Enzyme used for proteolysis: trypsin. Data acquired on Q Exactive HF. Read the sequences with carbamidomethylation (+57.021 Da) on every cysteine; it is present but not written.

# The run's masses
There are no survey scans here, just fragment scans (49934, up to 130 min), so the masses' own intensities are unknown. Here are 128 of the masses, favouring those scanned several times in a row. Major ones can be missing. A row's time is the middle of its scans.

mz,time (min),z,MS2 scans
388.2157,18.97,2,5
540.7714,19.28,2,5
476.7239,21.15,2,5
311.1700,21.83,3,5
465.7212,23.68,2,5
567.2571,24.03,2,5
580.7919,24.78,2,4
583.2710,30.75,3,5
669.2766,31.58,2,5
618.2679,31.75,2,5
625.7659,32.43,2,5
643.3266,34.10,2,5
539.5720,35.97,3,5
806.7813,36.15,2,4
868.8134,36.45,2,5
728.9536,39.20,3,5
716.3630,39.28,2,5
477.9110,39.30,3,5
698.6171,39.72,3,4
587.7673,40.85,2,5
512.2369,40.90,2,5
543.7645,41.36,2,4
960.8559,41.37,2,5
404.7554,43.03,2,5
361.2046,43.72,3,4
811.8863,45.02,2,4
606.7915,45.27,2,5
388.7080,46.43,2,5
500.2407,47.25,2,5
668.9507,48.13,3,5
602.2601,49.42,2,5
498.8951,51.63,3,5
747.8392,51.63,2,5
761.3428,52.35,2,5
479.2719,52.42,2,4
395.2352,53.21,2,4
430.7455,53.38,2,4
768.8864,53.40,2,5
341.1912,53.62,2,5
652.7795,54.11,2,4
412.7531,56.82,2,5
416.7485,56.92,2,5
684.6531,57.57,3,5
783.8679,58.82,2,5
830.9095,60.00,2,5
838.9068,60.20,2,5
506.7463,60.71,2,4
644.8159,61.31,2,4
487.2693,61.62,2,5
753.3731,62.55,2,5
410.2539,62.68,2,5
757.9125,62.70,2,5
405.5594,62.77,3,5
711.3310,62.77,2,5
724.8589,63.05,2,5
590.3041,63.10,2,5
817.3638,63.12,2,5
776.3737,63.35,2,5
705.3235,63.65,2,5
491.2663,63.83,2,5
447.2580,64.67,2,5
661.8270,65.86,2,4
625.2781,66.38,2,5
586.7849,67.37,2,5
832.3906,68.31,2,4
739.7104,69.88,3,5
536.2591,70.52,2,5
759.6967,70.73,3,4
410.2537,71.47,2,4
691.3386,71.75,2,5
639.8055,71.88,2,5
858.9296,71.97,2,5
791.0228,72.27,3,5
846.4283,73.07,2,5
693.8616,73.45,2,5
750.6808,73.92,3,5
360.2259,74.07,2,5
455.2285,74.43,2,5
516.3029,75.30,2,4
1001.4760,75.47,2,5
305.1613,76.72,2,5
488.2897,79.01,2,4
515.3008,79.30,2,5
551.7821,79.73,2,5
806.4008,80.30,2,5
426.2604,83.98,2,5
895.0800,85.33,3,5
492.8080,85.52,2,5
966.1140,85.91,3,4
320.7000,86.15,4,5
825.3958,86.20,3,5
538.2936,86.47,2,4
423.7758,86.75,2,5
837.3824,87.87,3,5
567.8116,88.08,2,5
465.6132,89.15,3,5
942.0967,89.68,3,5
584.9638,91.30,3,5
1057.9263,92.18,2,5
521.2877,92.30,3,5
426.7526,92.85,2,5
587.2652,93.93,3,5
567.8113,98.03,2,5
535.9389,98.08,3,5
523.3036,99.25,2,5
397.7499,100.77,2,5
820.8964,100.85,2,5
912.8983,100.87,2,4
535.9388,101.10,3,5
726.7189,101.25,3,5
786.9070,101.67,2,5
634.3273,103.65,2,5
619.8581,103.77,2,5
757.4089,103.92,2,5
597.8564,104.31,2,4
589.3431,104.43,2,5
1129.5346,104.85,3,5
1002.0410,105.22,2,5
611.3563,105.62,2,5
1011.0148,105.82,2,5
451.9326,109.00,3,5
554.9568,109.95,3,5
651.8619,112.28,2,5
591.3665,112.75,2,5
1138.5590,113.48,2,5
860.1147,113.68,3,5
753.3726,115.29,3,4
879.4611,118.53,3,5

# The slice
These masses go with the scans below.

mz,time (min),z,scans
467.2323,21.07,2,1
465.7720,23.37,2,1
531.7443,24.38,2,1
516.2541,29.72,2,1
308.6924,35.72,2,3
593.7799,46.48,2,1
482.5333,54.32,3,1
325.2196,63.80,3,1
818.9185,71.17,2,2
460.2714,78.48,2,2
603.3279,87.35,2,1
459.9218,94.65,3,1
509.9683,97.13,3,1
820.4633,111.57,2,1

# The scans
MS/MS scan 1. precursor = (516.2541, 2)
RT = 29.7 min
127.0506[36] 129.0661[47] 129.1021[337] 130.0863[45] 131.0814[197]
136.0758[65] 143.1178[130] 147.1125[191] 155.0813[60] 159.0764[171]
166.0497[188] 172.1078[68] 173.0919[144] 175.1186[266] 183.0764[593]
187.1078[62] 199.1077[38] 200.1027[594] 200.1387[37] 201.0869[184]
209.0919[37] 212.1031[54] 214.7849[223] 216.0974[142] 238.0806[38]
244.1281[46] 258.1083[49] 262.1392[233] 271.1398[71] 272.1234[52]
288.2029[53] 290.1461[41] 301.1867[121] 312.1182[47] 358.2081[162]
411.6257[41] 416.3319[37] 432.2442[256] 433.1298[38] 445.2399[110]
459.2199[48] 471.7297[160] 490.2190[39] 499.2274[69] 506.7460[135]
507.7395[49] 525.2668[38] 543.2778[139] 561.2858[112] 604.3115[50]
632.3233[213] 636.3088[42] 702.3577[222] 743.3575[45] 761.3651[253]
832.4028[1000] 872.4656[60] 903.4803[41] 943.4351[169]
Peak labels:
147.1125 y1+ +K
262.1392 y2+ +D
432.2442 y4+ +GL
561.2858 y5+ +E
632.3233 y6+ +A
761.3651 y7+ +E
832.4028 y8+ +A
200.1027 b2+ +AQ
271.1398 b3+ +A
129.1021 y1-H2O+
130.0863 y1-NH3+
244.1281 y2-H2O+
543.2778 y5-H2O+
743.3575 y7-H2O+
943.4351 y9-NH3+
471.7297 y9-H2O++
183.0764 b2-NH3+
172.1078 a2+
507.7395 precursor-NH3++
173.0919 int. AE-CO
201.0869 int. AE
258.1083 int. AEG
272.1234 int. AEA
Putative peptide: AQAEAEGLDK
Certainty: high

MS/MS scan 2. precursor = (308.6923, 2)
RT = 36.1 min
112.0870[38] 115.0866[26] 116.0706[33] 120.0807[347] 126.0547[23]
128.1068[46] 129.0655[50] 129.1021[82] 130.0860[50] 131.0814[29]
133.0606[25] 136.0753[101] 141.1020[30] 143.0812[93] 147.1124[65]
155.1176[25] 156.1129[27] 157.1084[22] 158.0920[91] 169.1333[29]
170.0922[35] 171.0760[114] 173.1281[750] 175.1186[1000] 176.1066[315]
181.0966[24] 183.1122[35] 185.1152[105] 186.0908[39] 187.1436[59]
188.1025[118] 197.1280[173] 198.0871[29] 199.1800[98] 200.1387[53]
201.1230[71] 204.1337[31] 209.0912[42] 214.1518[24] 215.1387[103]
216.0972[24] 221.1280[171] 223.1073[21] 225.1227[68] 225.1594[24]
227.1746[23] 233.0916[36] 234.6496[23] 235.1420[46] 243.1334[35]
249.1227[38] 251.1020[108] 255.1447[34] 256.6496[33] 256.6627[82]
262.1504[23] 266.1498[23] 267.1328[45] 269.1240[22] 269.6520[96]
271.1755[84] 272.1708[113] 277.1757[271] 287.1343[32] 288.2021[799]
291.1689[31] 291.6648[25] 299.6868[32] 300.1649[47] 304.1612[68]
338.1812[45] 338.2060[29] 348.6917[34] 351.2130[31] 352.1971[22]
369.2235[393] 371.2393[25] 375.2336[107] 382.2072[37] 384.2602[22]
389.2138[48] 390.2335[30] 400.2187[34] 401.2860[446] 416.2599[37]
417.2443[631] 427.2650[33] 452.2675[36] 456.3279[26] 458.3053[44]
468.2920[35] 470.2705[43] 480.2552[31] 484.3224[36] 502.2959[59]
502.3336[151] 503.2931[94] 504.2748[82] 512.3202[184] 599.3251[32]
Peak labels: -
Putative peptide: no confident match

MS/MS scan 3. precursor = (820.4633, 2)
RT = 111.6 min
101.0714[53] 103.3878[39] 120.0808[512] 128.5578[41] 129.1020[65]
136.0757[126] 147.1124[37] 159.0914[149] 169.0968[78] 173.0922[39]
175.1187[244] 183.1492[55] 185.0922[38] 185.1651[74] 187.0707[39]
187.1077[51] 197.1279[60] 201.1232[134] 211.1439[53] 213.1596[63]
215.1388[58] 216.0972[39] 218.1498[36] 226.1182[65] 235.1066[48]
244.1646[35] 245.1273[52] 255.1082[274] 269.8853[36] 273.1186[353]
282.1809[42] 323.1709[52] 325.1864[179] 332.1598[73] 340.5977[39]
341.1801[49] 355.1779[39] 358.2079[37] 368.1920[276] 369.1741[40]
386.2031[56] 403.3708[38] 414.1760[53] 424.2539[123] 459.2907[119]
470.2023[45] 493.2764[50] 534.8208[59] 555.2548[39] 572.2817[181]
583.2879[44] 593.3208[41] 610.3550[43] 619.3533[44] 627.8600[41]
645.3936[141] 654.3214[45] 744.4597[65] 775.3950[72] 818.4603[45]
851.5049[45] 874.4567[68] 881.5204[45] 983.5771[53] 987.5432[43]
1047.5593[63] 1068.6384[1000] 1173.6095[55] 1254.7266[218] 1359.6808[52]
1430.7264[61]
Peak labels:
147.1124 y1+ +K
218.1498 y2+ +A
459.2907 y4+ +LQ
645.3936 y6+ +SV
744.4597 y7+ +V
1068.6384 y10+ +PQV
534.8208 y10++
1254.7266 y11+ +W
627.8600 y11++
273.1186 b3+ +GNT
386.2031 b4+ +L
572.2817 b5+ +W
129.1020 y1-H2O+
201.1232 y2-NH3+
619.3533 y11-NH3++
255.1082 b3-H2O+
368.1920 b4-H2O+
369.1741 b4-NH3+
555.2548 b5-NH3+
245.1273 a3+
358.2079 a4+
169.0968 int. VS-H2O
185.1651 int. VL-CO
187.1077 int. VS
197.1279 int. TL-H2O
213.1596 int. VL
215.1388 int. TL
216.0972 int. NT
226.1182 int. PQ
325.1864 int. PQV
424.2539 int. PQVV
610.3550 int. PQVVSV
101.0714 imm Q
159.0914 imm W
Putative peptide: GNTLWPQVVSVLQAK
Certainty: high

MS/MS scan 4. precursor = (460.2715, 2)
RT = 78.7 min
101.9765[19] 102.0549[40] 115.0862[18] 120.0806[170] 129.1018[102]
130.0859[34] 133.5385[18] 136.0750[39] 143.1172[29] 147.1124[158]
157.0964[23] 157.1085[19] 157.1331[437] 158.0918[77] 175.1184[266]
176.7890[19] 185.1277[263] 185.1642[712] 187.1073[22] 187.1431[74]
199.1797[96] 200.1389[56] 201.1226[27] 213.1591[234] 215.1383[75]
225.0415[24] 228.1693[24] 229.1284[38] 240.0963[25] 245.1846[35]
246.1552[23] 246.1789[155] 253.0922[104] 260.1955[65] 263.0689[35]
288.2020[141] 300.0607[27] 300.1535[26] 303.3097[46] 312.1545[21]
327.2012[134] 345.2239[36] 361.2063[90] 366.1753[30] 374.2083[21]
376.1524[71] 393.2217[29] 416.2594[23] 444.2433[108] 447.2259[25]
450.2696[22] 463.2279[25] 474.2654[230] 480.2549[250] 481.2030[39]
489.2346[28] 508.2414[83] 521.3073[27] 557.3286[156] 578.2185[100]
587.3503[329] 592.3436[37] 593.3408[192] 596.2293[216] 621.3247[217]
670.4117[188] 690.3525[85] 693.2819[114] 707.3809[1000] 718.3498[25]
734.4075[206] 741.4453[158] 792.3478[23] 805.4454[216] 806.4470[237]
Peak labels:
175.1184 y1+ +R
246.1552 y2+ +A
393.2217 y3+ +F
480.2549 y4+ +S
593.3408 y5+ +L
707.3809 y6+ +N
806.4470 y7+ +V
213.1591 b2+ +IV
327.2012 b3+ +N
157.1085 y1-H2O+
158.0918 y1-NH3+
229.1284 y2-NH3+
463.2279 y4-NH3+
690.3525 y6-NH3+
185.1642 a2+
201.1226 int. LS
120.0806 imm F
Putative peptide: IVNLSFAR
Certainty: high
Likely co-fragmented peptide: DHLDDPVIGELR (3+, m/z 460.24): b2+ 253.0922, y2+ 288.2020, b3+ 366.1753, y4+ 474.2654, b4+ 481.2030, y5+ 587.3503, b5+ 596.2293, b6+ 693.2819, b7+ 792.3478

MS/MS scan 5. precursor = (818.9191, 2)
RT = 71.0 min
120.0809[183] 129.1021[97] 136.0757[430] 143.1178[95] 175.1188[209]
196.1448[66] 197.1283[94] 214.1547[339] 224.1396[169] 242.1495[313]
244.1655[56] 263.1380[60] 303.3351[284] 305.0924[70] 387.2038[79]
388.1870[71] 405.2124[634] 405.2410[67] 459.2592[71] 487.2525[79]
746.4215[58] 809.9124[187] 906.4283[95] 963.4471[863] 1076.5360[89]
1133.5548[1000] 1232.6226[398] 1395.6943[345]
Peak labels:
175.1188 y1+ +R
906.4283 y8+
963.4471 y9+ +G
1076.5360 y10+ +I
1395.6943 y13+ +YVG
242.1495 b2+ +QL
405.2124 b3+ +Y
1133.5548 b11+
1232.6226 b12+ +V
224.1396 b2-H2O+
387.2038 b3-H2O+
388.1870 b3-NH3+
487.2525 b4-NH3+
214.1547 a2+
809.9124 precursor-H2O++
263.1380 int. YV
136.0757 imm Y
Putative peptide: QLYVGIGSNSNVTER
Certainty: high

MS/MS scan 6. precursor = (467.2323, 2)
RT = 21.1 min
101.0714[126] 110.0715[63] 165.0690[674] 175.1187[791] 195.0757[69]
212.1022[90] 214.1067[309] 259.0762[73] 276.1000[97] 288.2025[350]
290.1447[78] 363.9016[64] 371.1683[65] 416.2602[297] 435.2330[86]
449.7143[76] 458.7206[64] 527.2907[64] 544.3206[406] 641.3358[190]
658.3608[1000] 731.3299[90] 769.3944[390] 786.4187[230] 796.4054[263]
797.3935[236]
Peak labels:
175.1187 y1+ +R
288.2025 y2+ +I
416.2602 y3+ +Q
544.3206 y4+ +Q
658.3608 y5+ +N
786.4187 y6+ +Q
276.1000 b2+ +M[Oxidation]Q
527.2907 y4-NH3+
641.3358 y5-NH3+
769.3944 y6-NH3+
212.1022 b2-CH4SO+
259.0762 b2-NH3+
435.2330 precursor-CH4SO++
458.7206 precursor-NH3++
371.1683 int. QNQ
101.0714 imm Q
Putative peptide: M[Oxidation]QNQQIR
Certainty: high

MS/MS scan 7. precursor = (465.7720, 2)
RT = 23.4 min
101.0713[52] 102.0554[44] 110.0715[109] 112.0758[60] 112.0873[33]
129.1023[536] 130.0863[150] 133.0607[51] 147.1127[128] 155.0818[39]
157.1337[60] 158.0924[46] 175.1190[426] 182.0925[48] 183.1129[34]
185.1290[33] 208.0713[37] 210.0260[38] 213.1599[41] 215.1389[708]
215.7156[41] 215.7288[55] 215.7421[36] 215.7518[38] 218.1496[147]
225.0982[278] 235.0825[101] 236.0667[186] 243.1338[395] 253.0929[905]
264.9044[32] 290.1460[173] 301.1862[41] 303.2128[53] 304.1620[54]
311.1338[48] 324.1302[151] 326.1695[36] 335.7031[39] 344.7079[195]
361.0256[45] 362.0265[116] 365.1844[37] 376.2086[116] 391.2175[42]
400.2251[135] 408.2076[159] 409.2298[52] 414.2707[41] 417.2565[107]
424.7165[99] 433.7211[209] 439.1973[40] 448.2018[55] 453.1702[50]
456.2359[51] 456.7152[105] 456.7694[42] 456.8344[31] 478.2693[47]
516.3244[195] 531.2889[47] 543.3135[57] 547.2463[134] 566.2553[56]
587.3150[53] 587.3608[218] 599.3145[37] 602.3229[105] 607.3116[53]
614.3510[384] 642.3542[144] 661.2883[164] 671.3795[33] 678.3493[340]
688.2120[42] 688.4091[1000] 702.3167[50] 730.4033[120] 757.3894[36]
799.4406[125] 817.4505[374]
Peak labels:
175.1190 y1+ +R
303.2128 y2+ +K
417.2565 y3+ +N
516.3244 y4+ +V
587.3608 y5+ +A
688.4091 y6+ +T
344.7079 y6++
817.4505 y7+ +E
409.2298 y7++
243.1338 b2+ +IE
158.0924 y1-NH3+
400.2251 y3-NH3+
671.3795 y6-NH3+
335.7031 y6-H2O++
799.4406 y7-H2O+
326.1695 b3-H2O+
215.1389 a2+
456.7694 precursor-H2O++
102.0554 imm E
112.0873 imm R-NH3
Putative peptide: IETAVNKR
Certainty: high
Likely co-fragmented peptide: DHAELM[Oxidation]AK (2+, m/z 465.72): y1+ 147.1127, y2+ 218.1496, b2+ 253.0929, b3+ 324.1302, y3+ 365.1844, b4+ 453.1702, y4+ 478.2693, b5+ 566.2553, y5+ 607.3116, y6+ 678.3493

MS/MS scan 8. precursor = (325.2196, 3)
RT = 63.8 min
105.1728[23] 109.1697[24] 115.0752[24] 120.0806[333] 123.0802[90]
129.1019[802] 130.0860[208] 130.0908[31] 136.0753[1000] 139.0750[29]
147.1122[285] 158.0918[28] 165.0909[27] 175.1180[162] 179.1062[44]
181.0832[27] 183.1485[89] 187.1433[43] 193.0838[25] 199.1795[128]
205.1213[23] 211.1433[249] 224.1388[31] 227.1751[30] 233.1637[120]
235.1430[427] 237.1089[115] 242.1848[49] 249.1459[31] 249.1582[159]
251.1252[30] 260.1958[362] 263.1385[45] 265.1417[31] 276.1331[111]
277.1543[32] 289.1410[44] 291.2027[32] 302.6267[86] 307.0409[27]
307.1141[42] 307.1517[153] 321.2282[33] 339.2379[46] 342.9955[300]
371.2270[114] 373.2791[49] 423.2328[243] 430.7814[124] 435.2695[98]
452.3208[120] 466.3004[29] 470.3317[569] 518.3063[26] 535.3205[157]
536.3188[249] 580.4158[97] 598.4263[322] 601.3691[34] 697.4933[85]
Peak labels:
147.1122 y1+ +K
260.1958 y2+ +L
373.2791 y3+ +L
187.1433 y3++
470.3317 y4+ +P
598.4263 y5+ +K
697.4933 y6+ +V
430.7814 y7++ +Y
277.1543 b2+ +IY
601.3691 b5+ +VKP
129.1019 y1-H2O+
130.0860 y1-NH3+
242.1848 y2-H2O+
452.3208 y4-H2O+
291.2027 y5-NH3++
249.1582 a2+
339.2379 int. KPL
136.0753 imm Y
Putative peptide: IYVKPLLK
Certainty: high

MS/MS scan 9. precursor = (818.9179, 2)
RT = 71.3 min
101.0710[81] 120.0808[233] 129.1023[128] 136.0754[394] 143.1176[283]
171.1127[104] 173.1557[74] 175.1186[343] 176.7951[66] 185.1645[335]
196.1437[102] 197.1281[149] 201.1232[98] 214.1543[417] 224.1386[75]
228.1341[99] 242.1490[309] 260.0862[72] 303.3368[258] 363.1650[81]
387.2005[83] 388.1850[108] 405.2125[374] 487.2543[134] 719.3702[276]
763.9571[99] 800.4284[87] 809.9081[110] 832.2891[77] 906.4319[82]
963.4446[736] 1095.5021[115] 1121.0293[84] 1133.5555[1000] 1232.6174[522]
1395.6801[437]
Same precursor as scan 5 and at about the same time. The peaks in common include scan 5's b2+, b3+, b11+, b12+, y1+, y8+, y9+ and y13+.
Peak labels:
175.1186 y1+ +R
906.4319 y8+
963.4446 y9+ +G
1395.6801 y13+
242.1490 b2+ +QL
405.2125 b3+ +Y
1133.5555 b11+
1232.6174 b12+ +V
224.1386 b2-H2O+
387.2005 b3-H2O+
388.1850 b3-NH3+
487.2543 b4-NH3+
800.4284 b8-H2O+
101.0710 a1+
214.1543 a2+
809.9081 precursor-H2O++
143.1176 int. GI-CO
171.1127 int. GI
201.1232 int. VT
228.1341 int. GIG
136.0754 imm Y
Putative peptide: QLYVGIGSNSNVTER
Certainty: high

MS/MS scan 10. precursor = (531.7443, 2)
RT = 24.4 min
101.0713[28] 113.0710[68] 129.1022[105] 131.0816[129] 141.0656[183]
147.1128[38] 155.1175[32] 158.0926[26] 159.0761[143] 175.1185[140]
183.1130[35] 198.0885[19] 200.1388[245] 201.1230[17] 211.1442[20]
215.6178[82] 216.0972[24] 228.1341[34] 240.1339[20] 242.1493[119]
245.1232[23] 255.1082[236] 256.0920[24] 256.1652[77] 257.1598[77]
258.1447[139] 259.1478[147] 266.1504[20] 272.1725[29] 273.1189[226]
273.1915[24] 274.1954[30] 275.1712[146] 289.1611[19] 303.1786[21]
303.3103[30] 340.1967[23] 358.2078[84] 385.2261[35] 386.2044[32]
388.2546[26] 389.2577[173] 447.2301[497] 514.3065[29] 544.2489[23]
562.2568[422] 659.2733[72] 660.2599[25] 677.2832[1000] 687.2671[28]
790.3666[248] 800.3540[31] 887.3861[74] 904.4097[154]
Peak labels:
175.1185 y1+ +R
289.1611 y2+ +N
447.2301 y4+ +GT
562.2568 y5+ +D
677.2832 y6+ +D
790.3666 y7+ +I
904.4097 y8+ +N
159.0761 b2+ +GT
273.1189 b3+ +N
386.2044 b4+ +I
158.0926 y1-NH3+
544.2489 y5-H2O+
659.2733 y6-H2O+
660.2599 y6-NH3+
887.3861 y8-NH3+
141.0656 b2-H2O+
255.1082 b3-H2O+
256.0920 b3-NH3+
131.0816 a2+
245.1232 a3+
358.2078 a4+
198.0885 int. TN-H2O
200.1388 int. NI-CO
216.0972 int. TN
228.1341 int. NI
Putative peptide: GTNIDDGTNR
Certainty: high

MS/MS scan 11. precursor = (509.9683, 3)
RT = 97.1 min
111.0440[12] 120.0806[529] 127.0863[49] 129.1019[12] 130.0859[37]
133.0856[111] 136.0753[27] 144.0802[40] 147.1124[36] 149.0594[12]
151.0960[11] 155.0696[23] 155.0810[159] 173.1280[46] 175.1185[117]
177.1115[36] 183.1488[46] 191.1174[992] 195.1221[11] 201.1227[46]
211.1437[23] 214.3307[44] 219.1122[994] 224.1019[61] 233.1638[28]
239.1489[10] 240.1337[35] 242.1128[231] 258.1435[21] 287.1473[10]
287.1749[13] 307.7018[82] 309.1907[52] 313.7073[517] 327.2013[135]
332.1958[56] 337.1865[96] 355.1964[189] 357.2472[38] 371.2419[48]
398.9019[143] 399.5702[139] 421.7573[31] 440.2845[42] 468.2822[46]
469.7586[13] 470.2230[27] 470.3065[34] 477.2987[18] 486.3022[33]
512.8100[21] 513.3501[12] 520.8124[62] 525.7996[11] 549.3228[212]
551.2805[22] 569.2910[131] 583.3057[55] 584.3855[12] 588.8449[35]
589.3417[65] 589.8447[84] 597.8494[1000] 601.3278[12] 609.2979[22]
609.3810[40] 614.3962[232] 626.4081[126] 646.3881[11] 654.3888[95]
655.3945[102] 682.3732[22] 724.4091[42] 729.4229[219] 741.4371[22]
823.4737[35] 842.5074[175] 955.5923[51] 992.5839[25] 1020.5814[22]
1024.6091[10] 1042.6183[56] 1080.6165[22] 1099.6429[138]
Peak labels:
147.1124 y1+ +K
357.2472 y3+ +PI
513.3501 y4+ +R
614.3962 y5+ +T
307.7018 y5++
729.4229 y6+ +D
842.5074 y7+ +I
421.7573 y7++
955.5923 y8+ +L
1042.6183 y9+ +S
1099.6429 y10+ +G
399.5702 y11+++ +P
655.3945 y12++ +L
219.1122 b2+ +AF
332.1958 b3+ +L
129.1019 y1-H2O+
130.0859 y1-NH3+
1024.6091 y9-H2O+
512.8100 y9-H2O++
589.8447 y11-H2O++
646.3881 y12-H2O++
191.1174 a2+
127.0863 int. PG-CO
155.0810 int. PG
173.1280 int. SL-CO
183.1488 int. LP-CO
201.1227 int. SL
211.1437 int. LP
224.1019 int. PGS-H2O
240.1337 int. GSL-H2O
242.1128 int. PGS
258.1435 int. GSL
355.1964 int. LPGS
468.2822 int. PGSLI
583.3057 int. PGSLID
120.0806 imm F
Putative peptide: AFLPGSLIDTRPIK
Certainty: high

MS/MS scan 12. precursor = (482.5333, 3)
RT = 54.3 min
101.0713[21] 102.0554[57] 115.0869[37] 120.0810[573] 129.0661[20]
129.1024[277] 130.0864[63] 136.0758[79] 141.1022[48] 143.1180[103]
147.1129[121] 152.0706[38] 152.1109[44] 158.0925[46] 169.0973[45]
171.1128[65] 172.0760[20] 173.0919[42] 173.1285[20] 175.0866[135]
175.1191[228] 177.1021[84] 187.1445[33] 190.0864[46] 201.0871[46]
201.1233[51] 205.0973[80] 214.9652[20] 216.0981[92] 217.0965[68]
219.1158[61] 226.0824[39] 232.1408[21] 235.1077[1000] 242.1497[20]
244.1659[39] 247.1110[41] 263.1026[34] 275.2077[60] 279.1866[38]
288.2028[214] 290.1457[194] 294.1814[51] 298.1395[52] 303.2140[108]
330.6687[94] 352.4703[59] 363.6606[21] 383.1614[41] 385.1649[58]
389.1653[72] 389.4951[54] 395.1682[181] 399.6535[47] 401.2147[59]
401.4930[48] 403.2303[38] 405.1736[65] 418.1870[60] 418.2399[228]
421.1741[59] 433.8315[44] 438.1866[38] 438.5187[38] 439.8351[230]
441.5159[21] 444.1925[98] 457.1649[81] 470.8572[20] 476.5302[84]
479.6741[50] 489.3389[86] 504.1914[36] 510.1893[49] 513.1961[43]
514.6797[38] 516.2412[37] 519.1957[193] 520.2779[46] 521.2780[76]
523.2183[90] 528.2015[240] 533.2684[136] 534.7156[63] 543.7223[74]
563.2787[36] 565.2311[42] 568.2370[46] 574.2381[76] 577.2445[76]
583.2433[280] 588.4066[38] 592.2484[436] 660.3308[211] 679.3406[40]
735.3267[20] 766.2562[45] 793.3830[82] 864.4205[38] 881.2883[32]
Peak labels: -
Putative peptide: no confident match

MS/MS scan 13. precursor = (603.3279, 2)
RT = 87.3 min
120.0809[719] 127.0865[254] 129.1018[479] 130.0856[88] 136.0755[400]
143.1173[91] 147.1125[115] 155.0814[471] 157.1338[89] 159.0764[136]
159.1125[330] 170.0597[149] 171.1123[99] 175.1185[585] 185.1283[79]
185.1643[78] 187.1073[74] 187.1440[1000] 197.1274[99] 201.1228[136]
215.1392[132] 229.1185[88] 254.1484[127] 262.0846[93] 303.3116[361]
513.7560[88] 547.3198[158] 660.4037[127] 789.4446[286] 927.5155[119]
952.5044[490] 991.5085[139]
Peak labels:
175.1185 y1+ +R
547.3198 y5+
660.4037 y6+ +I
789.4446 y7+ +E
952.5044 y8+ +Y
155.0814 b2+ +GP
254.1484 b3+ +V
127.0865 a2+
136.0755 imm Y
Putative peptide: GPVYEISALTR
Certainty: fairly high

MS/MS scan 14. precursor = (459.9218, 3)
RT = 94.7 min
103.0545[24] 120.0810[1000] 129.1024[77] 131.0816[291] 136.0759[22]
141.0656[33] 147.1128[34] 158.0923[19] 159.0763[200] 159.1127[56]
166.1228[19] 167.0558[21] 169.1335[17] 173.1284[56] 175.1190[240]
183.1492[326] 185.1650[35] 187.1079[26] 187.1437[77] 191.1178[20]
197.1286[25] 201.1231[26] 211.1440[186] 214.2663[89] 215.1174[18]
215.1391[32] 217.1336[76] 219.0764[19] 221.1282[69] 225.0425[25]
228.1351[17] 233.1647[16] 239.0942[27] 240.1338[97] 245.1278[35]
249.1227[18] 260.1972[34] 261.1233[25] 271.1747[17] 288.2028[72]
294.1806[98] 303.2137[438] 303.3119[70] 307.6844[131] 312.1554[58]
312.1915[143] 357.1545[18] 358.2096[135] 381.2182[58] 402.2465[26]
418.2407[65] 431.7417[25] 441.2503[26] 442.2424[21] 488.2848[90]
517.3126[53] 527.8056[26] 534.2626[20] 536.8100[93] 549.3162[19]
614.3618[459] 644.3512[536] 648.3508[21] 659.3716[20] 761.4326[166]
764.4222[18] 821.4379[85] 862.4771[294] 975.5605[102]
Peak labels:
175.1190 y1+ +R
303.2137 y2+ +K
418.2407 y3+ +D
517.3126 y4+ +V
614.3618 y5+ +P
307.6844 y5++
761.4326 y6+ +F
381.2182 y6++
862.4771 y7+ +T
431.7417 y7++
975.5605 y8+ +L
488.2848 y8++
536.8100 y9++ +P
358.2096 y9+++
159.0763 b2+ +SA
158.0923 y1-NH3+
527.8056 y9-H2O++
141.0656 b2-H2O+
131.0816 a2+
169.1335 int. PV-CO
183.1492 int. PL-CO
187.1437 int. LT-CO
197.1286 int. PV
211.1440 int. PL
215.1391 int. LT
217.1336 int. FP-CO
221.1282 int. TF-CO
245.1278 int. FP
249.1227 int. TF
294.1806 int. PLT-H2O
312.1554 int. PVD
312.1915 int. PLT
120.0810 imm F
Putative peptide: SAFPLTFPVDKR
Certainty: high

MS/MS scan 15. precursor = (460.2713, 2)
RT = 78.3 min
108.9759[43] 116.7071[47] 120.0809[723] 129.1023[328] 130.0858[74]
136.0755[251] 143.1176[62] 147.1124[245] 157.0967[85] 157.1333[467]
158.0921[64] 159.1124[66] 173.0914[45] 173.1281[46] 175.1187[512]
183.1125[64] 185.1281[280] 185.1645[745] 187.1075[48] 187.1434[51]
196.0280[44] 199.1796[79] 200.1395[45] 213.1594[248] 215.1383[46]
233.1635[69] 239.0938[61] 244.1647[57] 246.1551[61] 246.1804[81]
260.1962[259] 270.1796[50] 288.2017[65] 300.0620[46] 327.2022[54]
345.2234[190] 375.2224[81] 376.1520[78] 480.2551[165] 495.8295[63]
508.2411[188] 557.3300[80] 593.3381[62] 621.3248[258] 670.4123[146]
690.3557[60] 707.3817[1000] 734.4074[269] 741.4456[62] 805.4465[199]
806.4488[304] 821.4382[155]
Same precursor as scan 4 and at about the same time. The peaks in common include scan 4's b2+, b3+, y1+, y2+, y4+, y5+, y6+ and y7+.
Peak labels:
175.1187 y1+ +R
246.1551 y2+ +A
480.2551 y4+ +SF
593.3381 y5+ +L
707.3817 y6+ +N
806.4488 y7+ +V
213.1594 b2+ +IV
327.2022 b3+ +N
158.0921 y1-NH3+
690.3557 y6-NH3+
185.1645 a2+
120.0809 imm F
Putative peptide: IVNLSFAR
Certainty: high

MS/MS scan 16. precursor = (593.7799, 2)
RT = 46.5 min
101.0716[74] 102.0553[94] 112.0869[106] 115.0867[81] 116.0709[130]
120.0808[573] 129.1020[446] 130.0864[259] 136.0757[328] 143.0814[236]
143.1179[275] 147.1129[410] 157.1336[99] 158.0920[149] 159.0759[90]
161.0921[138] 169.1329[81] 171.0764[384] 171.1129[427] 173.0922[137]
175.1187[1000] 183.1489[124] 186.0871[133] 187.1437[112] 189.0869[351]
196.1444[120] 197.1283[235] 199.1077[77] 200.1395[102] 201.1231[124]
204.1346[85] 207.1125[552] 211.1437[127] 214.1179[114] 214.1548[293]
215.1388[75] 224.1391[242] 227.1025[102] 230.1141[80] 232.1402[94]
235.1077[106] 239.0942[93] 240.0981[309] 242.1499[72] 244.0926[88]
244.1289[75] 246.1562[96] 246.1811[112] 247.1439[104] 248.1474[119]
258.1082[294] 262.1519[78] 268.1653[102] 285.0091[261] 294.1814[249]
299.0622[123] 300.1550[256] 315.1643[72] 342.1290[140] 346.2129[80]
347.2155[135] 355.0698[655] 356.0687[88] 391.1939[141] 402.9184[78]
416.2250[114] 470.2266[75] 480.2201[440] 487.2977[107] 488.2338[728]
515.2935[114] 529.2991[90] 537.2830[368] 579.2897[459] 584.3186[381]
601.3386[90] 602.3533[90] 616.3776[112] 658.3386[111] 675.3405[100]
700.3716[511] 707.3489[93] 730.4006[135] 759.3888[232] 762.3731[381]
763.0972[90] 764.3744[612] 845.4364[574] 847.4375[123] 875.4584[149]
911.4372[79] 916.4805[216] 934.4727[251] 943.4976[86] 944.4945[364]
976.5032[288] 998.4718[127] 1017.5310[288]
Peak labels:
175.1187 y1+ +R
232.1402 y2+ +G
480.2201 y4+ +TM[Oxidation]
579.2897 y5+ +V
764.3744 y7+ +GQ
911.4372 y8+ +F
998.4718 y9+ +S
189.0869 b2+ +ST
158.0920 y1-NH3+
416.2250 y4-CH4SO+
515.2935 y5-CH4SO+
700.3716 y7-CH4SO+
847.4375 y8-CH4SO+
934.4727 y9-CH4SO+
171.0764 b2-H2O+
258.1082 b3-H2O+
161.0921 a2+
101.0716 imm Q
112.0869 imm R-NH3
120.0808 imm F
Putative peptide: STSFGQVTM[Oxidation]GR
Certainty: high

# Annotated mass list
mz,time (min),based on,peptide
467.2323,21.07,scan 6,M[Oxidation]QNQQIR
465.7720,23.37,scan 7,IETAVNKR
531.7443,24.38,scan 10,GTNIDDGTNR
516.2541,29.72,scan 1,AQAEAEGLDK
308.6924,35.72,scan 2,no label
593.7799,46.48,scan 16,STSFGQVTM[Oxidation]GR
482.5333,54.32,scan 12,no label
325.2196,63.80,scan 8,IYVKPLLK
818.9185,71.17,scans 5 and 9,QLYVGIGSNSNVTER
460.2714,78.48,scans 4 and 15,IVNLSFAR
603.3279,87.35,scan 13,GPVYEISALTR
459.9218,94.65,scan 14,SAFPLTFPVDKR
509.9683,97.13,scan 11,AFLPGSLIDTRPIK
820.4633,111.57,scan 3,GNTLWPQVVSVLQAK